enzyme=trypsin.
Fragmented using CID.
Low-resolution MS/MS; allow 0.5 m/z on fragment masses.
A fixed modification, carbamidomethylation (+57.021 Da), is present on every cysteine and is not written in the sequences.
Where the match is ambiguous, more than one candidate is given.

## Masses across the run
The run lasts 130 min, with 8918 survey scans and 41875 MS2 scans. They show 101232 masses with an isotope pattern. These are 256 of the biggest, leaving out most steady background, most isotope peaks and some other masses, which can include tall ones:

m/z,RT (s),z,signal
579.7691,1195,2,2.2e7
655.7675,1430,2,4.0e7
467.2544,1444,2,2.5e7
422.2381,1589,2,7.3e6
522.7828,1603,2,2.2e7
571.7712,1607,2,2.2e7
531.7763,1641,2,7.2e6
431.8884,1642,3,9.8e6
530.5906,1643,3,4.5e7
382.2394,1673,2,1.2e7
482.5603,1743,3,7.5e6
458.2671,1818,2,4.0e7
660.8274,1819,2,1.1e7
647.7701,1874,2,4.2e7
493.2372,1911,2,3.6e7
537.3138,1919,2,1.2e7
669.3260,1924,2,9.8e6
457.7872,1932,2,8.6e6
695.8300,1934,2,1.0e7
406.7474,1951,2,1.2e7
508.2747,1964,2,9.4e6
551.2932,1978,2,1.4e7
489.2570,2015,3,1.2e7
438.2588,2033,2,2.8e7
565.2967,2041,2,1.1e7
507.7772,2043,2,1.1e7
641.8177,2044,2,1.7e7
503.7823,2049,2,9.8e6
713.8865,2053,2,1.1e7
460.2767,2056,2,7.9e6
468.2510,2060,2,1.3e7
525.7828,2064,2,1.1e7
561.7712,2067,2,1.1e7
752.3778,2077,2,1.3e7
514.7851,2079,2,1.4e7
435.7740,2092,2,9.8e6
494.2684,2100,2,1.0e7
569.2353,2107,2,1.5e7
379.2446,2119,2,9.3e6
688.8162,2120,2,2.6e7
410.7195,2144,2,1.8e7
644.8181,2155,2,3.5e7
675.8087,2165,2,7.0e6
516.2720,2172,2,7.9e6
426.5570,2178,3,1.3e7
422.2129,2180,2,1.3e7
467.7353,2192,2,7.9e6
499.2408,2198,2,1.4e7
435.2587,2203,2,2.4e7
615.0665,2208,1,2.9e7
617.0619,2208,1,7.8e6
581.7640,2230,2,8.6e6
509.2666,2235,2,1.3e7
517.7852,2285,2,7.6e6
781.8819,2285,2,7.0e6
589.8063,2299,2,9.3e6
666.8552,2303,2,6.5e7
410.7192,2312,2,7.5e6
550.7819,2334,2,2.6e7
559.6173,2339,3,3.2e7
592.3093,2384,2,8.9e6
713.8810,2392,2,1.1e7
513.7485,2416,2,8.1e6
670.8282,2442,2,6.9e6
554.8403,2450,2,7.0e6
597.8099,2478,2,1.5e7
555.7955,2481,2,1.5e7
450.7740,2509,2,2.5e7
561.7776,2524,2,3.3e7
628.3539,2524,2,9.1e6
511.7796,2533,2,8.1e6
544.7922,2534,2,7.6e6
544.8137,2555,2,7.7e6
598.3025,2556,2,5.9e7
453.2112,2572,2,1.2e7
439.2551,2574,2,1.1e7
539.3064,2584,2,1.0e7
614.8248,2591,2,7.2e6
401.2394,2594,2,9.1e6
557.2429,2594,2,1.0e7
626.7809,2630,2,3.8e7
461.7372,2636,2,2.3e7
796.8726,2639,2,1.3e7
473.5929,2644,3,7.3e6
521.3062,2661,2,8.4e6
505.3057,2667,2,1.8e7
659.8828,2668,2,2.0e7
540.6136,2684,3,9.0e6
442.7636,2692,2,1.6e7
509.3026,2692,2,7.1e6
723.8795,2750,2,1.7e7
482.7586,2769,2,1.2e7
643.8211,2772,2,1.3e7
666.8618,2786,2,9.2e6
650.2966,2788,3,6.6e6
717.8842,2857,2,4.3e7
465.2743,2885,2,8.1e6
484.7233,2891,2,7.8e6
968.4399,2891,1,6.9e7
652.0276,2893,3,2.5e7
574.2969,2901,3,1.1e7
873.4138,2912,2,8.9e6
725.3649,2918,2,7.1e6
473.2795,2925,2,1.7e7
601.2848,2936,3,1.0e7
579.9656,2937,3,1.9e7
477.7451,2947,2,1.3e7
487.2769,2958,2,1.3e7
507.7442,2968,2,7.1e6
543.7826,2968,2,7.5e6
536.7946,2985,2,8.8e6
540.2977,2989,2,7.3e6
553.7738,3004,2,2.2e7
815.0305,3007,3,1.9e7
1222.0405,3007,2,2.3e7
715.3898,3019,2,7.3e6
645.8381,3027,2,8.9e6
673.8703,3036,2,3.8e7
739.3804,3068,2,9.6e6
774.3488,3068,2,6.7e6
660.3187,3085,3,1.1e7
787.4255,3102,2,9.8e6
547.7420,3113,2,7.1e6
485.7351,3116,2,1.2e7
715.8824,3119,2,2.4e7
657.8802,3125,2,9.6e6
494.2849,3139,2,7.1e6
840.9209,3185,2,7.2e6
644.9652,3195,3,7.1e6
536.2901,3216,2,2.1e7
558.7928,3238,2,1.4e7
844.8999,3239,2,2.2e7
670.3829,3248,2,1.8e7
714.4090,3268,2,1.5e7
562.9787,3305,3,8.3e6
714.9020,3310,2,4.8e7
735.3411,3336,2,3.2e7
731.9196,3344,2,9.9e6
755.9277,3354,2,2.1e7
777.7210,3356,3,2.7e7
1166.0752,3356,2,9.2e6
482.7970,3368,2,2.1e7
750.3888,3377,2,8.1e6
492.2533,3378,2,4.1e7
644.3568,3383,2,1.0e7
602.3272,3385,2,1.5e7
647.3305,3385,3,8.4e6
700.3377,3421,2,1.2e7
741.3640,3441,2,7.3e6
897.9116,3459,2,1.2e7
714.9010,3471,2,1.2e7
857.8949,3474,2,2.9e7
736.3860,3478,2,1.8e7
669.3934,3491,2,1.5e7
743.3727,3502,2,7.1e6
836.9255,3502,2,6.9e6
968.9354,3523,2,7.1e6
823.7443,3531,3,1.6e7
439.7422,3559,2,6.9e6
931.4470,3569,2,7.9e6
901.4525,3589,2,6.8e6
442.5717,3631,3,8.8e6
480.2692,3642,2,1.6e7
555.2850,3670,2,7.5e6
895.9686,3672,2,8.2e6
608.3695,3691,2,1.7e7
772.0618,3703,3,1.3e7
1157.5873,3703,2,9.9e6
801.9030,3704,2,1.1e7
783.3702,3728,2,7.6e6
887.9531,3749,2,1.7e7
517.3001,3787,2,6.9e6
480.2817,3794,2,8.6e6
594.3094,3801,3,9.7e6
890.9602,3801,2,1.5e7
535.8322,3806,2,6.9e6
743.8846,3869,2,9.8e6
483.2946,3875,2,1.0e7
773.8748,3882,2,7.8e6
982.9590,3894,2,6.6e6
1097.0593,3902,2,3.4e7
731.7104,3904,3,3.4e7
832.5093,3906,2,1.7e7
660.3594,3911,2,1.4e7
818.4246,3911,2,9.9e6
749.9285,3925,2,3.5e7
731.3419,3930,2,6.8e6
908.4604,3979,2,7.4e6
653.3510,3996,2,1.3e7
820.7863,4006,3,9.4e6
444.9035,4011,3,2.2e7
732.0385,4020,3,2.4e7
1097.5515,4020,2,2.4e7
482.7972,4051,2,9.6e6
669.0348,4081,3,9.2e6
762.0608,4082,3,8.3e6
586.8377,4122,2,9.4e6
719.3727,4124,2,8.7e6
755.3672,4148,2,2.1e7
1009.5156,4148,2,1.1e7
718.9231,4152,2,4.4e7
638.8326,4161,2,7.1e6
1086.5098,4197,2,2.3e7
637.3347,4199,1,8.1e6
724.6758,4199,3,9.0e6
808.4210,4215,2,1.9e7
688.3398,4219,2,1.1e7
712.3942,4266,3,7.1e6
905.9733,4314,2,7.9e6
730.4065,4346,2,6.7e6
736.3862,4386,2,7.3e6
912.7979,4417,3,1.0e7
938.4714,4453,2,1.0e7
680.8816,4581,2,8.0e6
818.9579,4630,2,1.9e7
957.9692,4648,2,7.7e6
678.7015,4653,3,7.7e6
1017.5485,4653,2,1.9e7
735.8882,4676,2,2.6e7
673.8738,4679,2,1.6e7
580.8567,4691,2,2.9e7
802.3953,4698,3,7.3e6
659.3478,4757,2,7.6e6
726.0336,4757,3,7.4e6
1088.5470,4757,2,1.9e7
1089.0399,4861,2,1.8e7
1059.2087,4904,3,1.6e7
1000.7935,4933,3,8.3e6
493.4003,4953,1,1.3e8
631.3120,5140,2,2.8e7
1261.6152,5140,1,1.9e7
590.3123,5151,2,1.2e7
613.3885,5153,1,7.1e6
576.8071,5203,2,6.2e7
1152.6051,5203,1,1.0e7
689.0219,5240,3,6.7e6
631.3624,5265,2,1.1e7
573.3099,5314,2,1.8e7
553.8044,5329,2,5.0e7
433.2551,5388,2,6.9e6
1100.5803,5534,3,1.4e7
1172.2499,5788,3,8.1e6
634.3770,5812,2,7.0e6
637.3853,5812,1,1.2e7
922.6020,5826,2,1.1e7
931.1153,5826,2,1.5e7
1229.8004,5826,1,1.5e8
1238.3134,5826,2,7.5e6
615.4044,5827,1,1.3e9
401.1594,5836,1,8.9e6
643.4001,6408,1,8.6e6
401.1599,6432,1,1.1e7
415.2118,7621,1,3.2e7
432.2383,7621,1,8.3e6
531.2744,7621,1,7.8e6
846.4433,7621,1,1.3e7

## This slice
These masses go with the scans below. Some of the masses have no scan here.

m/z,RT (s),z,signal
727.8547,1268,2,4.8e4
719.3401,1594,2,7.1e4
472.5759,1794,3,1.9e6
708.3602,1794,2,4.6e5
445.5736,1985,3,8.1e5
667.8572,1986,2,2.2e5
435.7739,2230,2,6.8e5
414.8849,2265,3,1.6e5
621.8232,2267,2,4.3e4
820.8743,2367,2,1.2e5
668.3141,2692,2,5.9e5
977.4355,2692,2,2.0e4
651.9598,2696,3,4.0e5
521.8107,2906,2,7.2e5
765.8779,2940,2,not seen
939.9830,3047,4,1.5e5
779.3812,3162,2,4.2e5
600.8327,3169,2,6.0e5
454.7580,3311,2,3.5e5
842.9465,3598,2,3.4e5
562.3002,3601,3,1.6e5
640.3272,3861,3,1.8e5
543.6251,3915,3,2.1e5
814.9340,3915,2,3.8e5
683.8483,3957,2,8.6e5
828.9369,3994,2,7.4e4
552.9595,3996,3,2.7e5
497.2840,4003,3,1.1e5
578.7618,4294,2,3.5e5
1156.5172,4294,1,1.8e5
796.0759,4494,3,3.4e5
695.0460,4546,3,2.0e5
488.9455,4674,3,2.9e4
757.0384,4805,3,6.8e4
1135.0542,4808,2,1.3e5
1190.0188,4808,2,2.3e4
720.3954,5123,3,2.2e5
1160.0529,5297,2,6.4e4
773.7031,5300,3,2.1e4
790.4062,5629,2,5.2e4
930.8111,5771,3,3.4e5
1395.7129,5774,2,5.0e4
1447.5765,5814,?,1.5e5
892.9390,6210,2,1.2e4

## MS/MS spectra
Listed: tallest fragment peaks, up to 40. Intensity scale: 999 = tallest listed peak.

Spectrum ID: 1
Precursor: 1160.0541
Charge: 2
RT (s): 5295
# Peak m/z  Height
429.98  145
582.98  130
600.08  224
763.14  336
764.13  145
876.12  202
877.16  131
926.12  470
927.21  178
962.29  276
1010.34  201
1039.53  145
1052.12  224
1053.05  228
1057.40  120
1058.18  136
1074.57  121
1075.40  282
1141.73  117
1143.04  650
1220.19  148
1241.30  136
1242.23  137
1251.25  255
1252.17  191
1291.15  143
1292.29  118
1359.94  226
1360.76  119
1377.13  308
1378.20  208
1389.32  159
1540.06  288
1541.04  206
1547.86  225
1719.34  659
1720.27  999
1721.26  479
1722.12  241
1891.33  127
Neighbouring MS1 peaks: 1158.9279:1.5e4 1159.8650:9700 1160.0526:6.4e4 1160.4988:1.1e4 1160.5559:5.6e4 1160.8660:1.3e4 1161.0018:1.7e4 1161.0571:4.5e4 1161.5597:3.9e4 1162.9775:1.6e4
Best hit: VAEGNEPSFFTTYFLWDPAK
Posterior probability: 0.90
Peak annotations:
m/z 429.98: y4
m/z 876.12: y7
m/z 1039.53: y8
m/z 1241.30: y10
m/z 1010.34: y17 2+
m/z 1075.40: y18 2+
m/z 600.08: b6
m/z 582.98: b6-NH3
m/z 877.16: y7 isotope

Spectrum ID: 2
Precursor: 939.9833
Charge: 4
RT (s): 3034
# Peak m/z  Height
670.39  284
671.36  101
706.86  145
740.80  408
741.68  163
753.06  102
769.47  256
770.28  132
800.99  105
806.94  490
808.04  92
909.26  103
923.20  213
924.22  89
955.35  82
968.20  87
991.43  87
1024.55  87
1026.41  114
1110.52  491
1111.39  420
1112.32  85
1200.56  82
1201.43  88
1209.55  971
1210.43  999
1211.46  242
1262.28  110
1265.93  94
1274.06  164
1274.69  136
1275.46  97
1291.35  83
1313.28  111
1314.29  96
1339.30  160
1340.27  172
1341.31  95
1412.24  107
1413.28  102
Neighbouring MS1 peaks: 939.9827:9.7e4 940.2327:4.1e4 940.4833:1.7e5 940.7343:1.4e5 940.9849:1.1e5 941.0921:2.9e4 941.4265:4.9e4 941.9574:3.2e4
Best hit: unidentified

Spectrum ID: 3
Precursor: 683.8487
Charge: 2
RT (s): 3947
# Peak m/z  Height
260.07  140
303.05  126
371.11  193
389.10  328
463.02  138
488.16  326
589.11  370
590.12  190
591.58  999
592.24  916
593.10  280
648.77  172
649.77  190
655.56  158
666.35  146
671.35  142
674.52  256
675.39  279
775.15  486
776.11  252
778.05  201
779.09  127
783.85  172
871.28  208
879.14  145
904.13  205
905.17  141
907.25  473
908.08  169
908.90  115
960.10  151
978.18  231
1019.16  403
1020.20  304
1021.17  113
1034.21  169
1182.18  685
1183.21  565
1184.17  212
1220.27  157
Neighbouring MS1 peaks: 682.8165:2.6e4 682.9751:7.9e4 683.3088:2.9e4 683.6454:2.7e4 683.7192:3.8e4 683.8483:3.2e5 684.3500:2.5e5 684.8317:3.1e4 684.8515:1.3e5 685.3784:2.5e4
Best hit: ALYDEWTVELK
Posterior probability: 0.99
Peak annotations:
m/z 260.07: y2
m/z 389.10: y3
m/z 488.16: y4
m/z 589.11: y5
m/z 775.15: y6
m/z 904.13: y7
m/z 1019.16: y8
m/z 1182.18: y9
m/z 591.58: y9 2+
m/z 463.02: b4
m/z 778.05: b6
m/z 879.14: b7
m/z 978.18: b8
m/z 1220.27: b10
m/z 371.11: y3-H2O
m/z 960.10: b8-H2O
m/z 674.52: prec-H2O 2+
m/z 590.12: y5 isotope
m/z 776.11: y6 isotope
m/z 779.09: b6 isotope
m/z 905.17: y7 isotope
m/z 1020.20: y8 isotope
m/z 1183.21: y9 isotope

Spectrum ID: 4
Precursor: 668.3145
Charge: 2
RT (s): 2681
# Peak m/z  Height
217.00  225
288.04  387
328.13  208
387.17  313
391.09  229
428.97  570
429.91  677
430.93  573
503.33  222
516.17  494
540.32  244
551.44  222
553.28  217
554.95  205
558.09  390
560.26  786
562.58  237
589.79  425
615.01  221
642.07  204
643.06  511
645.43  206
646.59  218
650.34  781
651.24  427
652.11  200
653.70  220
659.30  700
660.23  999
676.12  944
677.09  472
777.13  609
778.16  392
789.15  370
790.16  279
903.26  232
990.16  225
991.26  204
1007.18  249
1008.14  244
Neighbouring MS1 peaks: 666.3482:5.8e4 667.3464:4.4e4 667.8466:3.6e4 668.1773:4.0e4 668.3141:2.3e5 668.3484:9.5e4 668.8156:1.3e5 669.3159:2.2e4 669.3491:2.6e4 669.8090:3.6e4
Best hit: SEESNLCEVLR
Posterior probability: 0.99
Peak annotations:
m/z 288.04: y2
m/z 387.17: y3
m/z 516.17: y4
m/z 676.12: y5
m/z 789.15: y6
m/z 903.26: y7
m/z 990.16: y8
m/z 560.26: y9 2+
m/z 217.00: b2
m/z 660.23: b6
m/z 328.13: b3-H2O
m/z 642.07: b6-H2O
m/z 659.30: prec-H2O 2+
m/z 677.09: y5 isotope

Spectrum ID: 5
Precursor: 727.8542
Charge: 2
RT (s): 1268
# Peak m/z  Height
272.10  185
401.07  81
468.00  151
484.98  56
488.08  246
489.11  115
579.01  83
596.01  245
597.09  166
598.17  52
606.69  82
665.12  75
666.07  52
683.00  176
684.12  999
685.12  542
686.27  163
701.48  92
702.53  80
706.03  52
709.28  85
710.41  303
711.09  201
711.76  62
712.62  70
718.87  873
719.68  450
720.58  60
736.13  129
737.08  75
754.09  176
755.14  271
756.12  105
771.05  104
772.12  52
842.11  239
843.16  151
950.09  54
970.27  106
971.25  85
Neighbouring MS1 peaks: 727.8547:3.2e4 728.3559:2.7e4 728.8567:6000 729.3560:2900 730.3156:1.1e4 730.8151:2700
Best hit: QNNQQSAPVSEPR
Posterior probability: 0.99
Peak annotations:
m/z 272.10: y2
m/z 401.07: y3
m/z 488.08: y4
m/z 684.12: y6
m/z 755.14: y7
m/z 842.11: y8
m/z 970.27: y9
m/z 606.69: y11 2+
m/z 484.98: b4
m/z 771.05: b7
m/z 468.00: b4-NH3
m/z 596.01: b5-NH3
m/z 683.00: b6-NH3
m/z 754.09: b7-NH3
m/z 950.09: b9-NH3
m/z 718.87: prec-H2O 2+
m/z 685.12: y6 isotope
m/z 756.12: y7 isotope
m/z 772.12: b7 isotope
m/z 843.16: y8 isotope

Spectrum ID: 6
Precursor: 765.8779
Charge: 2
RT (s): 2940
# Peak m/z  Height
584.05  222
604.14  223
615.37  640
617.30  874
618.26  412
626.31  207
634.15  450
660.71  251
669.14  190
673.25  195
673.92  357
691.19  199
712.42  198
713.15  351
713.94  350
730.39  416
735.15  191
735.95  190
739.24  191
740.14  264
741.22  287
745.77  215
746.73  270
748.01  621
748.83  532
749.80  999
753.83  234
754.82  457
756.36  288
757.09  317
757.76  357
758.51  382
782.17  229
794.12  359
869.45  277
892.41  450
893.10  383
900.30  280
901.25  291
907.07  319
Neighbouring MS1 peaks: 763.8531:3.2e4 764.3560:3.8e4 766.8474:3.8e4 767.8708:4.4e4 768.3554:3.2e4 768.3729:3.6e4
Best hit: none found

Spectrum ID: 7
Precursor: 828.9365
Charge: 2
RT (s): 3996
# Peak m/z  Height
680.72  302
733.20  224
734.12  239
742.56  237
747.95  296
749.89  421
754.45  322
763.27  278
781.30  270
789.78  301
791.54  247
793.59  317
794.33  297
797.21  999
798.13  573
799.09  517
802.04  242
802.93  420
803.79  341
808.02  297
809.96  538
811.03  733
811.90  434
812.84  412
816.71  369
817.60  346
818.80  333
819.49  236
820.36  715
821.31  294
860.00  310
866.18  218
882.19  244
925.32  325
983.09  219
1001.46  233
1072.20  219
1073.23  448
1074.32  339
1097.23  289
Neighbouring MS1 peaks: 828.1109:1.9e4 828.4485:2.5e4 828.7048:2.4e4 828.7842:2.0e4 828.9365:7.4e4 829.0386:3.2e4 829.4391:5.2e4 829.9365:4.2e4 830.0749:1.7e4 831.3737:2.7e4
Best hit: SAALEIFKPFDGSFK
Posterior probability: 0.90
Peak annotations:
m/z 797.21: y7
m/z 925.32: y8
m/z 1072.20: y9
m/z 749.89: y13 2+
m/z 798.13: y7 isotope

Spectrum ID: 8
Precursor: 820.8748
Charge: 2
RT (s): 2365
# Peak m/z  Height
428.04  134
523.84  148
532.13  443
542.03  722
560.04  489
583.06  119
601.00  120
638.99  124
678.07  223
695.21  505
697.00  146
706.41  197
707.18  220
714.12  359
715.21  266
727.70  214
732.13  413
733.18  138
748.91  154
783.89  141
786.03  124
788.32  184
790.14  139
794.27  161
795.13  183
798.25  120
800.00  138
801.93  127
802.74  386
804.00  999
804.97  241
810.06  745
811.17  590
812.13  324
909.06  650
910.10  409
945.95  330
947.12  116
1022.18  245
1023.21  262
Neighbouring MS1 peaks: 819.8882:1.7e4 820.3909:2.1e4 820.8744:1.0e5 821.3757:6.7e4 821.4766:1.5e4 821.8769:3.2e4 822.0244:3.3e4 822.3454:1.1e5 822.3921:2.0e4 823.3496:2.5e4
Best hit: SVTDSEIVDYDNQR
Posterior probability: 0.90
Peak annotations:
m/z 532.13: y4
m/z 695.21: y5
m/z 810.06: y6
m/z 909.06: y7
m/z 1022.18: y8
m/z 727.70: y12 2+
m/z 732.13: b7
m/z 678.07: y5-NH3
m/z 601.00: b6-H2O
m/z 714.12: b7-H2O
m/z 733.18: b7 isotope
m/z 910.10: y7 isotope

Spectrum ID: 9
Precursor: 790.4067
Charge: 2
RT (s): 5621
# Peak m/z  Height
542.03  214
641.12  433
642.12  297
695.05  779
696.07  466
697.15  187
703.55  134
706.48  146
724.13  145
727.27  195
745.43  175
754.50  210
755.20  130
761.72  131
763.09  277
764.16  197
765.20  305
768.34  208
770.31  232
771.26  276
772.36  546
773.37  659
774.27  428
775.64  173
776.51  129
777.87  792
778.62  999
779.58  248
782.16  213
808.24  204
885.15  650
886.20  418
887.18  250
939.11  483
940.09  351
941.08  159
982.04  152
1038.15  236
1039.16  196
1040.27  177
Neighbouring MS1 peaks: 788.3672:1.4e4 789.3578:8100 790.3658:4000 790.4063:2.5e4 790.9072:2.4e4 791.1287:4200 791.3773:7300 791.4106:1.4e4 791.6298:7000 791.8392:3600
Best hit: unidentified

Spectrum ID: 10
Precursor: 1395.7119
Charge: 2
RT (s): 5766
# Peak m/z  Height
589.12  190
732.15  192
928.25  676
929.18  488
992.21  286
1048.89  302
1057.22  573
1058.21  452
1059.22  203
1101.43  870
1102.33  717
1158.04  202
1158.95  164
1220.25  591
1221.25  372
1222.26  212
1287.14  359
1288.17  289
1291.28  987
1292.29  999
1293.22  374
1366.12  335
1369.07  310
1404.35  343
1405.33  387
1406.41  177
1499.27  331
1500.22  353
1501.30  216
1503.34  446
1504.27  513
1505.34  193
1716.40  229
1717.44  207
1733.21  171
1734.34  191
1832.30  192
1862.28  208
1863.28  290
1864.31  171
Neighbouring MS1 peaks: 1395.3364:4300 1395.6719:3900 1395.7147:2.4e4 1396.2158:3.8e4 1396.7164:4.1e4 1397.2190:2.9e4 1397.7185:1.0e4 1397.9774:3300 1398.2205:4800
Best hit: AFADALPSWDNVVIAYEPVWAIGTGK
Posterior probability: 0.85
Alternative assignments: another sequence or form 0.15
Peak annotations:
m/z 732.15: y7
m/z 928.25: y9
m/z 1057.22: y10
m/z 1220.25: y11
m/z 1291.28: y12
m/z 1404.35: y13
m/z 1503.34: y14
m/z 1101.43: y20 2+
m/z 1158.04: y21 2+
m/z 589.12: b6
m/z 1287.14: b12
m/z 1499.27: b14
m/z 929.18: y9 isotope
m/z 1058.21: y10 isotope
m/z 1221.25: y11 isotope
m/z 1288.17: b12 isotope
m/z 1292.29: y12 isotope
m/z 1500.22: b14 isotope

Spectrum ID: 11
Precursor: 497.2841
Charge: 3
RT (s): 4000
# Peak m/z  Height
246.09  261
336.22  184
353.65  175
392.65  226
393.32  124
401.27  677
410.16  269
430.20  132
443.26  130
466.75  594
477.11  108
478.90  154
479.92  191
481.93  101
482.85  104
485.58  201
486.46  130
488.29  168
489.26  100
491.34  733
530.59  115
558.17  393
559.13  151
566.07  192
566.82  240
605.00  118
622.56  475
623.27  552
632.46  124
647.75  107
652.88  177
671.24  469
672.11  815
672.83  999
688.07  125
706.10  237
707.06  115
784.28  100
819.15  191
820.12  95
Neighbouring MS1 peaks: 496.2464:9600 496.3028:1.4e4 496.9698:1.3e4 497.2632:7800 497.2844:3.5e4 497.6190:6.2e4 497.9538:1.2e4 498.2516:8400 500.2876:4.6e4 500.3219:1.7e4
Best hit: RGEDFTLLQALVK
Posterior probability: 0.99
Peak annotations:
m/z 246.09: y2
m/z 430.20: y4
m/z 558.17: y5
m/z 671.24: y6
m/z 336.22: y6 2+
m/z 784.28: y7
m/z 392.65: y7 2+
m/z 443.26: y8 2+
m/z 605.00: b5
m/z 706.10: b6
m/z 353.65: b6 2+
m/z 819.15: b7
m/z 410.16: b7 2+
m/z 466.75: b8 2+
m/z 530.59: b9 2+
m/z 566.07: b10 2+
m/z 623.27: b11 2+
m/z 672.83: b12 2+
m/z 401.27: b7-H2O 2+
m/z 491.34: prec-H2O 3+
m/z 559.13: y5 isotope
m/z 707.06: b6 isotope
m/z 820.12: b7 isotope

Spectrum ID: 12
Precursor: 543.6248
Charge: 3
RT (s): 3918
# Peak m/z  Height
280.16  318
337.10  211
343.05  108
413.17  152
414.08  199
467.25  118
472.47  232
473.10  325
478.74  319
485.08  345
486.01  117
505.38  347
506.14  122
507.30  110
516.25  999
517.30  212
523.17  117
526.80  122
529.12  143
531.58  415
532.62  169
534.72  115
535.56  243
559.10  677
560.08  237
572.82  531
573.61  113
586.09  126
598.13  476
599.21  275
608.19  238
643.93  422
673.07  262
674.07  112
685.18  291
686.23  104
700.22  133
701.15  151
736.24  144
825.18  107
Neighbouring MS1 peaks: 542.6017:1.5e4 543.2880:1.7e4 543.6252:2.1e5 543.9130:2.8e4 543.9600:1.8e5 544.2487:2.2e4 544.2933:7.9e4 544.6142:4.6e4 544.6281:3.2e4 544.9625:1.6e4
Best hit: ASALAALSSALNPSAER
Posterior probability: 0.99
Peak annotations:
m/z 559.10: y5
m/z 280.16: y5 2+
m/z 673.07: y6
m/z 337.10: y6 2+
m/z 473.10: y9 2+
m/z 516.25: y10 2+
m/z 572.82: y11 2+
m/z 608.19: y12 2+
m/z 643.93: y13 2+
m/z 700.22: y14 2+
m/z 736.24: y15 2+
m/z 343.05: b4
m/z 414.08: b5
m/z 485.08: b6
m/z 598.13: b7
m/z 685.18: b8
m/z 478.74: b11 2+
m/z 535.56: b12 2+
m/z 413.17: b10-H2O 2+
m/z 526.80: b12-H2O 2+
m/z 486.01: b6 isotope
m/z 560.08: y5 isotope
m/z 674.07: y6 isotope
m/z 686.23: b8 isotope

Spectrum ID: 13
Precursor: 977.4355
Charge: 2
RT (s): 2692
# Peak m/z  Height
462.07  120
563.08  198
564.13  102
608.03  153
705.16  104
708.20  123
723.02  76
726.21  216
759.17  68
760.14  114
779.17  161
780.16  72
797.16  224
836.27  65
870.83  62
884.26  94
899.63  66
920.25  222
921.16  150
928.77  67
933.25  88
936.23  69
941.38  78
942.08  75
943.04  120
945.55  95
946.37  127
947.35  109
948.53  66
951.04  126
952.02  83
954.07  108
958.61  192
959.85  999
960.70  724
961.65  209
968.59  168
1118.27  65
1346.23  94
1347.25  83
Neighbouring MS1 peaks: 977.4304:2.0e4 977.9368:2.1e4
Best hit: VGLGYDHNYVLDCGDEK
Posterior probability: 0.90
Peak annotations:
m/z 723.02: y6
m/z 836.27: y7
m/z 899.63: y15 2+
m/z 705.16: y6-H2O
m/z 968.59: prec-H2O 2+

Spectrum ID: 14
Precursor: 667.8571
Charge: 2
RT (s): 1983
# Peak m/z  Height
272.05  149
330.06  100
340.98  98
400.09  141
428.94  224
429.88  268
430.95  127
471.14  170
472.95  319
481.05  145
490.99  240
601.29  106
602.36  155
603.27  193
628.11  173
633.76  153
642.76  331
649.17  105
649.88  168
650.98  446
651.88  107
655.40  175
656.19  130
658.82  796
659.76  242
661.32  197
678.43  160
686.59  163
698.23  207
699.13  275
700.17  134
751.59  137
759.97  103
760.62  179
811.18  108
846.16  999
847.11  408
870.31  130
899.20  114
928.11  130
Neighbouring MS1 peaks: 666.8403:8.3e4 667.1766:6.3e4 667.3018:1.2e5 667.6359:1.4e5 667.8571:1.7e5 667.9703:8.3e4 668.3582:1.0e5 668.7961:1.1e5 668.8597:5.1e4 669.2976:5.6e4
Best hit: EGSYSLNIAKPR
Posterior probability: 0.99
Peak annotations:
m/z 272.05: y2
m/z 400.09: y3
m/z 471.14: y4
m/z 698.23: y6
m/z 603.27: y11 2+
m/z 846.16: b8-H2O
m/z 658.82: prec-H2O 2+
m/z 847.11: b8-H2O isotope

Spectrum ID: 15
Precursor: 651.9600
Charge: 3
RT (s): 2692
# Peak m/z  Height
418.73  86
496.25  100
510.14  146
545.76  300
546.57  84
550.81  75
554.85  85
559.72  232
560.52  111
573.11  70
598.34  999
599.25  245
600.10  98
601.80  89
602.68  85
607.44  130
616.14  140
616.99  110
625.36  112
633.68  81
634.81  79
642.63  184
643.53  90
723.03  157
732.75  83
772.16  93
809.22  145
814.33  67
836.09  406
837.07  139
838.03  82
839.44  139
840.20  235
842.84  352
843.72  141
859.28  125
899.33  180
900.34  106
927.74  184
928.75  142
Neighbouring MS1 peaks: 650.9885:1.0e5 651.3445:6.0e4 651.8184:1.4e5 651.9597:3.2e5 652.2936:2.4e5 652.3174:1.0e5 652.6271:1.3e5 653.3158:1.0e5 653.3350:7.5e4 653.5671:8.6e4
Best hit: VGLGYDHNYVLDCGDEK
Posterior probability: 0.99
Peak annotations:
m/z 836.09: y7
m/z 732.75: y12 2+
m/z 814.33: y13 2+
m/z 842.84: y14 2+
m/z 899.33: y15 2+
m/z 510.14: b9 2+
m/z 559.72: b10 2+
m/z 840.20: b15 2+
m/z 550.81: b10-H2O 2+
m/z 837.07: y7 isotope

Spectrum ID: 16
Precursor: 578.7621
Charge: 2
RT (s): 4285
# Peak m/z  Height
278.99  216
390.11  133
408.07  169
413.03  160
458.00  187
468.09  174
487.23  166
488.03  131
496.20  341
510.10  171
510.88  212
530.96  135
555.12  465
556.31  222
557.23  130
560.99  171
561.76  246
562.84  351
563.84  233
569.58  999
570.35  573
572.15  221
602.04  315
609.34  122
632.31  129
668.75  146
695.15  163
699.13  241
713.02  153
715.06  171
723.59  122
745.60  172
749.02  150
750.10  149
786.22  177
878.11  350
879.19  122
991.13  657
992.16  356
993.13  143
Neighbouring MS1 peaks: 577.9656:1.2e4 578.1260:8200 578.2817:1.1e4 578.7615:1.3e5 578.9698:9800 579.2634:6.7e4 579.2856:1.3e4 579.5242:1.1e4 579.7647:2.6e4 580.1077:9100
Best hit: ESPGSGSFELF
Posterior probability: 0.99
Peak annotations:
m/z 278.99: y2
m/z 408.07: y3
m/z 555.12: y4
m/z 699.13: y6
m/z 786.22: y7
m/z 458.00: b5
m/z 602.04: b7
m/z 749.02: b8
m/z 878.11: b9
m/z 991.13: b10
m/z 569.58: prec-H2O 2+
m/z 556.31: y4 isotope
m/z 879.19: b9 isotope
m/z 992.16: b10 isotope

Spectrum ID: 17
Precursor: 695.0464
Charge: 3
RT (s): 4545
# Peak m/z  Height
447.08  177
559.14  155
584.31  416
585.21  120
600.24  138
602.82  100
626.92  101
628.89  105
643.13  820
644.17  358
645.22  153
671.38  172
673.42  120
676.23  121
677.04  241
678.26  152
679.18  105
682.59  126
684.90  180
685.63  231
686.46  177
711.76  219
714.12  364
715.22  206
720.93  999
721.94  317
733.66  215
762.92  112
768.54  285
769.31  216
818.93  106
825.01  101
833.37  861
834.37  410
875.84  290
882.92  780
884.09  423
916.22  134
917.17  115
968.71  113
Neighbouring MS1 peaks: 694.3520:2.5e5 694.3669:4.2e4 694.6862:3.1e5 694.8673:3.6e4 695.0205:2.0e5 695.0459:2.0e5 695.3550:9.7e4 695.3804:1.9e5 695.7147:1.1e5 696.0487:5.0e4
Best hit: KLFGIDIEPADGLAPVWNK
Posterior probability: 0.99
Peak annotations:
m/z 447.08: y3
m/z 643.13: y5
m/z 714.12: y6
m/z 584.31: y11 2+
m/z 762.92: y14 2+
m/z 559.14: b5
m/z 916.22: b8
m/z 600.24: b11 2+
m/z 628.89: b12 2+
m/z 685.63: b13 2+
m/z 720.93: b14 2+
m/z 818.93: b16 2+
m/z 676.23: b13-H2O 2+
m/z 711.76: b14-H2O 2+
m/z 644.17: y5 isotope
m/z 715.22: y6 isotope

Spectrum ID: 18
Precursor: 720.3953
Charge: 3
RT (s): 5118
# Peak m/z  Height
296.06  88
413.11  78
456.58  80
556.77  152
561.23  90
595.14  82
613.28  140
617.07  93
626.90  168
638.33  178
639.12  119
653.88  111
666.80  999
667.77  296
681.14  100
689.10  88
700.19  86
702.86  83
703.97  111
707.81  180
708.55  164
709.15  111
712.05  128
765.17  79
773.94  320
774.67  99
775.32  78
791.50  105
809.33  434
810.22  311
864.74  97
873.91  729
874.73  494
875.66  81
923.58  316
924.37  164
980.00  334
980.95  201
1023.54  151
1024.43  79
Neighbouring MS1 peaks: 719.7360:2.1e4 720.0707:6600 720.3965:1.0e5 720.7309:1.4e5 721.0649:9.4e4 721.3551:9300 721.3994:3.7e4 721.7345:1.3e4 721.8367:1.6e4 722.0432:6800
Best hit: ISLVEALTGYTVHLTTLDGR
Posterior probability: 0.99
Peak annotations:
m/z 561.23: y5
m/z 775.32: y7
m/z 456.58: y8 2+
m/z 556.77: y10 2+
m/z 638.33: y11 2+
m/z 666.80: y12 2+
m/z 773.94: y14 2+
m/z 809.33: y15 2+
m/z 873.91: y16 2+
m/z 923.58: y17 2+
m/z 980.00: y18 2+
m/z 653.88: y18 3+
m/z 1023.54: y19 2+
m/z 413.11: b4
m/z 613.28: b6
m/z 765.17: y14-H2O 2+
m/z 708.55: y13-H2O 2+ or b7-H2O

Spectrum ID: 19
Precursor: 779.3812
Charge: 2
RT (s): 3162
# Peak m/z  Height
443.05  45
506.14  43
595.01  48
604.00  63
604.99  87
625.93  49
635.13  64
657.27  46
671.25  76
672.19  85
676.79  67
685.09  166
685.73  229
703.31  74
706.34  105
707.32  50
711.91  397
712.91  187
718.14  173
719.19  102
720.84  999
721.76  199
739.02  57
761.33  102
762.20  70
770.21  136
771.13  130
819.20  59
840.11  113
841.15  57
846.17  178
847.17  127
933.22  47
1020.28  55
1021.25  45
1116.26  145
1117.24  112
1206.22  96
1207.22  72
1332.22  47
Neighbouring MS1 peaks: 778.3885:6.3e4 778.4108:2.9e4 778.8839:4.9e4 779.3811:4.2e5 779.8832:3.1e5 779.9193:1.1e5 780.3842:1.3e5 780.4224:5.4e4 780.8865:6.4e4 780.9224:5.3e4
Best hit: RVDSFIQSSGEYAV
Posterior probability: 0.99
Peak annotations:
m/z 711.91: y7
m/z 840.11: y8
m/z 604.99: b5
m/z 718.14: b6
m/z 846.17: b7
m/z 933.22: b8
m/z 1020.28: b9
m/z 1206.22: b11
m/z 685.09: b12 2+
m/z 720.84: b13 2+
m/z 770.21: prec-H2O 2+
m/z 712.91: y7 isotope
m/z 719.19: b6 isotope
m/z 841.15: y8 isotope
m/z 1021.25: b9 isotope
m/z 1207.22: b11 isotope

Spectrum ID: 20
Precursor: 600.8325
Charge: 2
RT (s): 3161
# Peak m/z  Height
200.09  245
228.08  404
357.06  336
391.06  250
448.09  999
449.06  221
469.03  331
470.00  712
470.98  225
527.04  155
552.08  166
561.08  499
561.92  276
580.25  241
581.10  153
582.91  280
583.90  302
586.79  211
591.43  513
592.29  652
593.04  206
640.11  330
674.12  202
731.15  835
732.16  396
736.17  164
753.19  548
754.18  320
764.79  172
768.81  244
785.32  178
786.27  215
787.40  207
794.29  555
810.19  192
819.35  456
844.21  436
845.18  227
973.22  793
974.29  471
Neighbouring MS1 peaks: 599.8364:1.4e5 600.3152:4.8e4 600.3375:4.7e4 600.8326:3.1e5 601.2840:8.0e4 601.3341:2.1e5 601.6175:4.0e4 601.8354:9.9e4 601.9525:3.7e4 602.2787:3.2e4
Best hit: NIEIGIIGTDR
Posterior probability: 0.99
Peak annotations:
m/z 391.06: y3
m/z 448.09: y4
m/z 561.08: y5
m/z 674.12: y6
m/z 731.15: y7
m/z 844.21: y8
m/z 973.22: y9
m/z 228.08: b2
m/z 357.06: b3
m/z 470.00: b4
m/z 527.04: b5
m/z 640.11: b6
m/z 753.19: b7
m/z 810.19: b8
m/z 736.17: b7-NH3
m/z 200.09: a2
m/z 591.43: prec-H2O 2+
m/z 449.06: y4 isotope
m/z 470.98: b4 isotope
m/z 732.16: y7 isotope
m/z 754.18: b7 isotope
m/z 845.18: y8 isotope
m/z 974.29: y9 isotope

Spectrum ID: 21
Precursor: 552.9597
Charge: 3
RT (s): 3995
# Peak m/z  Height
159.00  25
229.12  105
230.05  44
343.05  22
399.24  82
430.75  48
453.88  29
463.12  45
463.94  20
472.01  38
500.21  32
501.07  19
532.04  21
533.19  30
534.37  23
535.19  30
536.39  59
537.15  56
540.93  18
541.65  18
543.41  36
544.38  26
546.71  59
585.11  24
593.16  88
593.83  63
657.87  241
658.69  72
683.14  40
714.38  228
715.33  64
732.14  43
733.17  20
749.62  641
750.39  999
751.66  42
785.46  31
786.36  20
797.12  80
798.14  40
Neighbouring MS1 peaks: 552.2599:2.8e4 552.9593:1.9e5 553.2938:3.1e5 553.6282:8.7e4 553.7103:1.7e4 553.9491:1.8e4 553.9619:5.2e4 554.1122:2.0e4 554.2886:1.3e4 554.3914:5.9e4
Best hit: SAALEIFKPFDGSFK
Posterior probability: 0.99
Peak annotations:
m/z 797.12: y7
m/z 399.24: y7 2+
m/z 463.12: y8 2+
m/z 593.16: y10 2+
m/z 657.87: y11 2+
m/z 714.38: y12 2+
m/z 750.39: y13 2+
m/z 785.46: y14 2+
m/z 159.00: b2
m/z 343.05: b4
m/z 472.01: b5
m/z 585.11: b6
m/z 732.14: b7
m/z 430.75: b8 2+
m/z 683.14: y6-NH3
m/z 733.17: b7 isotope
m/z 798.14: y7 isotope

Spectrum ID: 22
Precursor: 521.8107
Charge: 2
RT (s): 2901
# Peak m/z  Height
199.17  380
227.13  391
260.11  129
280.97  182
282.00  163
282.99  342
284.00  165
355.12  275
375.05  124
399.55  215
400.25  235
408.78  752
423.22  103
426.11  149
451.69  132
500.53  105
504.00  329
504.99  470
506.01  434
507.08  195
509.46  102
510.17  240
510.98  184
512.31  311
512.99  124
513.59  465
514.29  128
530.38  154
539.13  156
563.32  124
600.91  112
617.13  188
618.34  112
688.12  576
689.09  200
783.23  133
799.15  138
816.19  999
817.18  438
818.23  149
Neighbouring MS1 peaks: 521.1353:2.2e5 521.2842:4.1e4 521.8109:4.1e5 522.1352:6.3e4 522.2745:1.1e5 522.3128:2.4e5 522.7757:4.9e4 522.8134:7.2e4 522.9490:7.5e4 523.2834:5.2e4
Best hit: LIQAIEDLK
Posterior probability: 0.99
Peak annotations:
m/z 260.11: y2
m/z 375.05: y3
m/z 504.00: y4
m/z 617.13: y5
m/z 688.12: y6
m/z 816.19: y7
m/z 408.78: y7 2+
m/z 227.13: b2
m/z 355.12: b3
m/z 426.11: b4
m/z 539.13: b5
m/z 783.23: b7
m/z 799.15: y7-NH3
m/z 199.17: a2
m/z 512.31: prec-H2O 2+
m/z 513.59: prec-NH3 2+
m/z 689.09: y6 isotope
m/z 817.18: y7 isotope

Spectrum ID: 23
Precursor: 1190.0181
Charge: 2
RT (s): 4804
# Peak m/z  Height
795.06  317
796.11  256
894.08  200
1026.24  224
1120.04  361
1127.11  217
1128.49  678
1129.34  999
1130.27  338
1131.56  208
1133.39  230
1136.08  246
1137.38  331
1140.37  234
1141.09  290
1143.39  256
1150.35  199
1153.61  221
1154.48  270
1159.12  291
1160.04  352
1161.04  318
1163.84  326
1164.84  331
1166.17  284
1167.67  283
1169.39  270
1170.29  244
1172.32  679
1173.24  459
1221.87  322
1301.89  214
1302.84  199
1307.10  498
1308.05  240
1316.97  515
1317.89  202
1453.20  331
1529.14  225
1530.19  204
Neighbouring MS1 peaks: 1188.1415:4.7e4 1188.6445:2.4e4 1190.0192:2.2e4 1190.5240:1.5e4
Best hit: unassigned

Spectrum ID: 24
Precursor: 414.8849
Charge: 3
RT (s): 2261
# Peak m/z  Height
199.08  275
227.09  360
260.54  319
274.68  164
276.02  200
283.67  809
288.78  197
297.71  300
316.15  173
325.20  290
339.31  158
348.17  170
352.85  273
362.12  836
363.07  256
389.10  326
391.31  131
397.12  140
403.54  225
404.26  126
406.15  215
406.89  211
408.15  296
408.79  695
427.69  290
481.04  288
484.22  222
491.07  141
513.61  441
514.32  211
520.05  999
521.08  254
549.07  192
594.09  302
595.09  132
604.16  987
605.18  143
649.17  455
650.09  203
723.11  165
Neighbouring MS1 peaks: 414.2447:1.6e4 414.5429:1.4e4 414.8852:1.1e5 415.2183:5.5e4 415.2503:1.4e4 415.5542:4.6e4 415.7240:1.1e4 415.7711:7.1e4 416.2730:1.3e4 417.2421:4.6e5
Best hit: LHETLEMLEK
Posterior probability: 0.99
Peak annotations:
m/z 276.02: y2
m/z 389.10: y3
m/z 520.05: y4
m/z 260.54: y4 2+
m/z 649.17: y5
m/z 325.20: y5 2+
m/z 481.04: b4
m/z 594.09: b5
m/z 297.71: b5 2+
m/z 723.11: b6
m/z 362.12: b6 2+
m/z 427.69: b7 2+
m/z 484.22: b8 2+
m/z 549.07: b9 2+
m/z 316.15: y5-H2O 2+
m/z 408.79: prec-H2O 3+
m/z 521.08: y4 isotope
m/z 595.09: b5 isotope
m/z 650.09: y5 isotope

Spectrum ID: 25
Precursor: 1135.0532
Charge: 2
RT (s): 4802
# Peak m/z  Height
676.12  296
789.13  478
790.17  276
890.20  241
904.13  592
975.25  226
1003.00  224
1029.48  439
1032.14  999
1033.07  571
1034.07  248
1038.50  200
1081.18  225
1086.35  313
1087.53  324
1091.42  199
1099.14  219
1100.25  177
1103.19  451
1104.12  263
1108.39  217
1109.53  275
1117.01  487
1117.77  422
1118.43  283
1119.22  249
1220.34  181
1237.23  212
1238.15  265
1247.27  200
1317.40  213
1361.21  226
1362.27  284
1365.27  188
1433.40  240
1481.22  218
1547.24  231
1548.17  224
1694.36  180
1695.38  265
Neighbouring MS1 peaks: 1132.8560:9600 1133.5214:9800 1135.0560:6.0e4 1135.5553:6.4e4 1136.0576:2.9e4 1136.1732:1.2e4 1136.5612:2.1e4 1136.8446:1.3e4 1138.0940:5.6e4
Best hit: LVGASFFDADLTGADLSDADLR
Posterior probability: 0.90
Peak annotations:
m/z 676.12: y6
m/z 789.13: y7
m/z 904.13: y8
m/z 975.25: y9
m/z 1032.14: y10
m/z 1361.21: y13
m/z 1547.24: y15
m/z 1694.36: y16
m/z 1237.23: b12
m/z 1365.27: b14
m/z 890.20: b9-H2O
m/z 1118.43: b11-H2O
m/z 790.17: y7 isotope
m/z 1033.07: y10 isotope
m/z 1548.17: y15 isotope

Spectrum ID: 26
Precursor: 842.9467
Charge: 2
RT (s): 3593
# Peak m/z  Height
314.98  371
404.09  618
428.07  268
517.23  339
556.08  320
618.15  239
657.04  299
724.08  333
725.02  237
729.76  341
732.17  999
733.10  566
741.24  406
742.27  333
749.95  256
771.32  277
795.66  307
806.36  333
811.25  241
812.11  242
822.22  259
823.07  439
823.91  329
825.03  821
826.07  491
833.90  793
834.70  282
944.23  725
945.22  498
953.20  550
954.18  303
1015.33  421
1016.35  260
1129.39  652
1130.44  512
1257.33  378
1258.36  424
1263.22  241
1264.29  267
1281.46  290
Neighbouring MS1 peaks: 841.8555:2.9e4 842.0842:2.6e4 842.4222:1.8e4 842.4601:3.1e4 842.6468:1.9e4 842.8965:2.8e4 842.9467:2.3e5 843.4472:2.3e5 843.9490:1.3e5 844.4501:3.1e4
Best hit: ADQIQNAVINTIAEGK
Posterior probability: 0.99
Peak annotations:
m/z 404.09: y4
m/z 517.23: y5
m/z 618.15: y6
m/z 732.17: y7
m/z 944.23: y9
m/z 1015.33: y10
m/z 1129.39: y11
m/z 1257.33: y12
m/z 749.95: y14 2+
m/z 314.98: b3
m/z 428.07: b4
m/z 556.08: b5
m/z 741.24: b7
m/z 953.20: b9
m/z 1281.46: b12
m/z 724.08: b7-NH3
m/z 822.22: b8-H2O
m/z 1264.29: b12-NH3
m/z 833.90: prec-H2O 2+
m/z 733.10: y7 isotope
m/z 945.22: y9 isotope
m/z 954.18: b9 isotope
m/z 1016.35: y10 isotope
m/z 1130.44: y11 isotope

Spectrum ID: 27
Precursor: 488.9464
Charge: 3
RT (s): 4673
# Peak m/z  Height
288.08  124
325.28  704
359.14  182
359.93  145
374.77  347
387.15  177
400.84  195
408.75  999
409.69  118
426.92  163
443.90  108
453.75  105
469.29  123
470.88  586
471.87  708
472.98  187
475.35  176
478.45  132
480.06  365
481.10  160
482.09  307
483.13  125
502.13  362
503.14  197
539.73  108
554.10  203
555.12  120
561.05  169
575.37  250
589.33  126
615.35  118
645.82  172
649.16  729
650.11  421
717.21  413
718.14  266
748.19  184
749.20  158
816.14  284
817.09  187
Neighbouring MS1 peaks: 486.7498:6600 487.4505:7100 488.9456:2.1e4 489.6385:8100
Best hit: LQIQAYVFDVIR
Posterior probability: 0.99
Peak annotations:
m/z 288.08: y2
m/z 387.15: y3
m/z 502.13: y4
m/z 649.16: y5
m/z 325.28: y5 2+
m/z 748.19: y6
m/z 374.77: y6 2+
m/z 554.10: b5
m/z 717.21: b6
m/z 359.14: b6 2+
m/z 816.14: b7
m/z 408.75: b7 2+
m/z 482.09: b8 2+
m/z 539.73: b9 2+
m/z 589.33: b10 2+
m/z 645.82: b11 2+
m/z 817.09: b7 isotope

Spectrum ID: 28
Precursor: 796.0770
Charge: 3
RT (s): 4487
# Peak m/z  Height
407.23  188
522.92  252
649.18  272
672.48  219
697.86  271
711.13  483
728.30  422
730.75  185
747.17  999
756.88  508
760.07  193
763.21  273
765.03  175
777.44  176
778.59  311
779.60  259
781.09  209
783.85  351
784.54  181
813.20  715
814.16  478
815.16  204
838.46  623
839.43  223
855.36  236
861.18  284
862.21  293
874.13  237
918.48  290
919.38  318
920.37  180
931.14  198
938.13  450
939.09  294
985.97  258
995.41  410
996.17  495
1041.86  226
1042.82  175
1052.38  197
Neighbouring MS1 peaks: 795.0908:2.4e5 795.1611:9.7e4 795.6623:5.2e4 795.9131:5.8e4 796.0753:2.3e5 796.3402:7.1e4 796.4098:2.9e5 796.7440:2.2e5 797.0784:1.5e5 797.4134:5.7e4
Best hit: GPQNPINLNWYYLPIAYHGR
Posterior probability: 0.60
Alternative assignments: another sequence or form 0.40
Peak annotations:
m/z 813.20: y7
m/z 407.23: y7 2+
m/z 995.41: y16 2+
m/z 649.18: b11 2+
m/z 730.75: b12 2+
m/z 778.59: b13-H2O 2+
m/z 814.16: y7 isotope

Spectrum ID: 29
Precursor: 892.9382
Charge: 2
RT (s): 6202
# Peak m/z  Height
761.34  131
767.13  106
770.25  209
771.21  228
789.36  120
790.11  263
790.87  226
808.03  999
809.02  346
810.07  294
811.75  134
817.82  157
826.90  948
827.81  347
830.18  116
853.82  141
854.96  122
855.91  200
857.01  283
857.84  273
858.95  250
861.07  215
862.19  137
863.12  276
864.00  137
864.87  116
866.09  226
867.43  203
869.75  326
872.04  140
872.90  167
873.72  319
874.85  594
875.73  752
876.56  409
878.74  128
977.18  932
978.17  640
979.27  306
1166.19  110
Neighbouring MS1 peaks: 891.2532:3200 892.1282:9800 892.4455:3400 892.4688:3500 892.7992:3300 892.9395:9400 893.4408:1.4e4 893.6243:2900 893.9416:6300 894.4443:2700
Best hit: no peptide assigned

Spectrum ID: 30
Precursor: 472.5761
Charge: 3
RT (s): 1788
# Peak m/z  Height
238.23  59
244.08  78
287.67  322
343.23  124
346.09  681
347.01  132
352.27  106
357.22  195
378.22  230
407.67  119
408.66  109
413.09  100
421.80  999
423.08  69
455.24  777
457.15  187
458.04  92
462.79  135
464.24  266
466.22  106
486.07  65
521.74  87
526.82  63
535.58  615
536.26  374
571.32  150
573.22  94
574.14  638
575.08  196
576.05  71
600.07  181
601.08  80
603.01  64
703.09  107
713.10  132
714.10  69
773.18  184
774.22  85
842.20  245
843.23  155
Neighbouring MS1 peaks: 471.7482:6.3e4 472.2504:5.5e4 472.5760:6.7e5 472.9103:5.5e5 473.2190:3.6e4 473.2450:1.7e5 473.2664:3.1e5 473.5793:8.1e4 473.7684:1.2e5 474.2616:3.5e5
Best hit: KEDINIEVEGNR
Posterior probability: 0.99
Peak annotations:
m/z 346.09: y3
m/z 574.14: y5
m/z 287.67: y5 2+
m/z 703.09: y6
m/z 352.27: y6 2+
m/z 486.07: b4
m/z 600.07: b5
m/z 713.10: b6
m/z 357.22: b6 2+
m/z 842.20: b7
m/z 421.80: b7 2+
m/z 535.58: b9 2+
m/z 526.82: b9-H2O 2+
m/z 575.08: y5 isotope
m/z 601.08: b5 isotope
m/z 714.10: b6 isotope
m/z 843.23: b7 isotope

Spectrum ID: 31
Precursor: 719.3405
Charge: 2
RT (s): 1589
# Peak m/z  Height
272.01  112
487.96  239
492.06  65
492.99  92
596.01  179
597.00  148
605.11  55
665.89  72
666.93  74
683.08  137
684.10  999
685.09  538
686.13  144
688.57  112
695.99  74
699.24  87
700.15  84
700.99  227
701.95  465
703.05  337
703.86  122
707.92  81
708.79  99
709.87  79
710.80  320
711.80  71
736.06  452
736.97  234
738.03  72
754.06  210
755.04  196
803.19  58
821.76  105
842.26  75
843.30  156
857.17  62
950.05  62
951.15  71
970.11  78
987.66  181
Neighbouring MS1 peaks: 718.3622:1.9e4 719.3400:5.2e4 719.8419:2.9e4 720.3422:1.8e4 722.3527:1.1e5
Against scan 5, the neutral mass is about 17.03 Da lighter. Recurring here: that scan's y2, y4, y6, y8 and y9. Shifted by that mass: that scan's b7 to 754.06.
Best hit: [Gln->pyro-Glu]-QNNQQSAPVSEPR
Posterior probability: 0.99
Peak annotations:
m/z 272.01: y2
m/z 487.96: y4
m/z 684.10: y6
m/z 842.26: y8
m/z 970.11: y9
m/z 596.01: b5
m/z 683.08: b6
m/z 754.06: b7
m/z 950.05: b9
m/z 736.06: b7-H2O
m/z 685.09: y6 isotope
m/z 736.97: b7-H2O isotope

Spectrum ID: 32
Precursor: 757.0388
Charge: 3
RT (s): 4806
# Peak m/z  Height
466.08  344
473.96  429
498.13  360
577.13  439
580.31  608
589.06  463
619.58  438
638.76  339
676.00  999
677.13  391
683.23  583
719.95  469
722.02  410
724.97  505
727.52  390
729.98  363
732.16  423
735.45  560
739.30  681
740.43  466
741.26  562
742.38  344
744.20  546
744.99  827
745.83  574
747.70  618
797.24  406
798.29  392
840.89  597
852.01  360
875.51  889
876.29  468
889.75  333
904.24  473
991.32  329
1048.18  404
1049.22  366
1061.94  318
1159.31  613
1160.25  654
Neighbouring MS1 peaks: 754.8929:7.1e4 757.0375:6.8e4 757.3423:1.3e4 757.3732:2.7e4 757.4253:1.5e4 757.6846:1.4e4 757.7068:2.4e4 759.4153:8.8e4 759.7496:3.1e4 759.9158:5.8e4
Best hit: LVGASFFDADLTGADLSDADLR
Posterior probability: 0.60
Alternative assignments: another sequence or form 0.40
Peak annotations:
m/z 473.96: y4
m/z 589.06: y5
m/z 676.00: y6
m/z 904.24: y8
m/z 722.02: b7
m/z 619.58: b12 2+
m/z 683.23: b14 2+
m/z 797.24: b16 2+
m/z 840.89: b17 2+
m/z 991.32: b20 2+
m/z 1048.18: b21 2+
m/z 677.13: y6 isotope

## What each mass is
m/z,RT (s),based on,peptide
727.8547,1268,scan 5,QNNQQSAPVSEPR
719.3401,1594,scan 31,[Gln->pyro-Glu]-QNNQQSAPVSEPR
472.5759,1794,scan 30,KEDINIEVEGNR
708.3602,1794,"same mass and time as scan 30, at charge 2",KEDINIEVEGNR
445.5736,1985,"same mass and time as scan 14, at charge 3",EGSYSLNIAKPR
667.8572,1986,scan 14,EGSYSLNIAKPR
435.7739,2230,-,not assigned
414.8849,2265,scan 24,LHETLEMLEK
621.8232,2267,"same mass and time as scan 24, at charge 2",LHETLEMLEK
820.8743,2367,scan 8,SVTDSEIVDYDNQR
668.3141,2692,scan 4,SEESNLCEVLR
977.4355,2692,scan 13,VGLGYDHNYVLDCGDEK
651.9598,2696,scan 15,VGLGYDHNYVLDCGDEK
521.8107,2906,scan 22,LIQAIEDLK
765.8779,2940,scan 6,not assigned
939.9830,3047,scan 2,not assigned
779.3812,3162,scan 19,RVDSFIQSSGEYAV
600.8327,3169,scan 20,NIEIGIIGTDR
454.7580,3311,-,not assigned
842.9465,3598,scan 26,ADQIQNAVINTIAEGK
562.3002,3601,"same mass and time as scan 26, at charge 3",ADQIQNAVINTIAEGK
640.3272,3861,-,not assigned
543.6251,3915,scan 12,ASALAALSSALNPSAER
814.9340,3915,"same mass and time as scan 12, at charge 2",ASALAALSSALNPSAER
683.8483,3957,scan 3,ALYDEWTVELK
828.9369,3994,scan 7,SAALEIFKPFDGSFK
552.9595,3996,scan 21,SAALEIFKPFDGSFK
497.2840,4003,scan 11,RGEDFTLLQALVK
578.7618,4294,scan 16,ESPGSGSFELF
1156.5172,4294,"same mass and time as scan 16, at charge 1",ESPGSGSFELF
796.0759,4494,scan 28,GPQNPINLNWYYLPIAYHGR (uncertain)
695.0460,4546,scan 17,KLFGIDIEPADGLAPVWNK
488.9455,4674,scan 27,LQIQAYVFDVIR
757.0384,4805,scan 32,LVGASFFDADLTGADLSDADLR (uncertain)
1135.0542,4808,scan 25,LVGASFFDADLTGADLSDADLR
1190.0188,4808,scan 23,not assigned
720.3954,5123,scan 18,ISLVEALTGYTVHLTTLDGR
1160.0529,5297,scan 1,VAEGNEPSFFTTYFLWDPAK
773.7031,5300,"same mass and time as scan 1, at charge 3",VAEGNEPSFFTTYFLWDPAK
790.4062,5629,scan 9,not assigned
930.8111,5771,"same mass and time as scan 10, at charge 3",AFADALPSWDNVVIAYEPVWAIGTGK
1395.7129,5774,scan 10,AFADALPSWDNVVIAYEPVWAIGTGK
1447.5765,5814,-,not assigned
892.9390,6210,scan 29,not assigned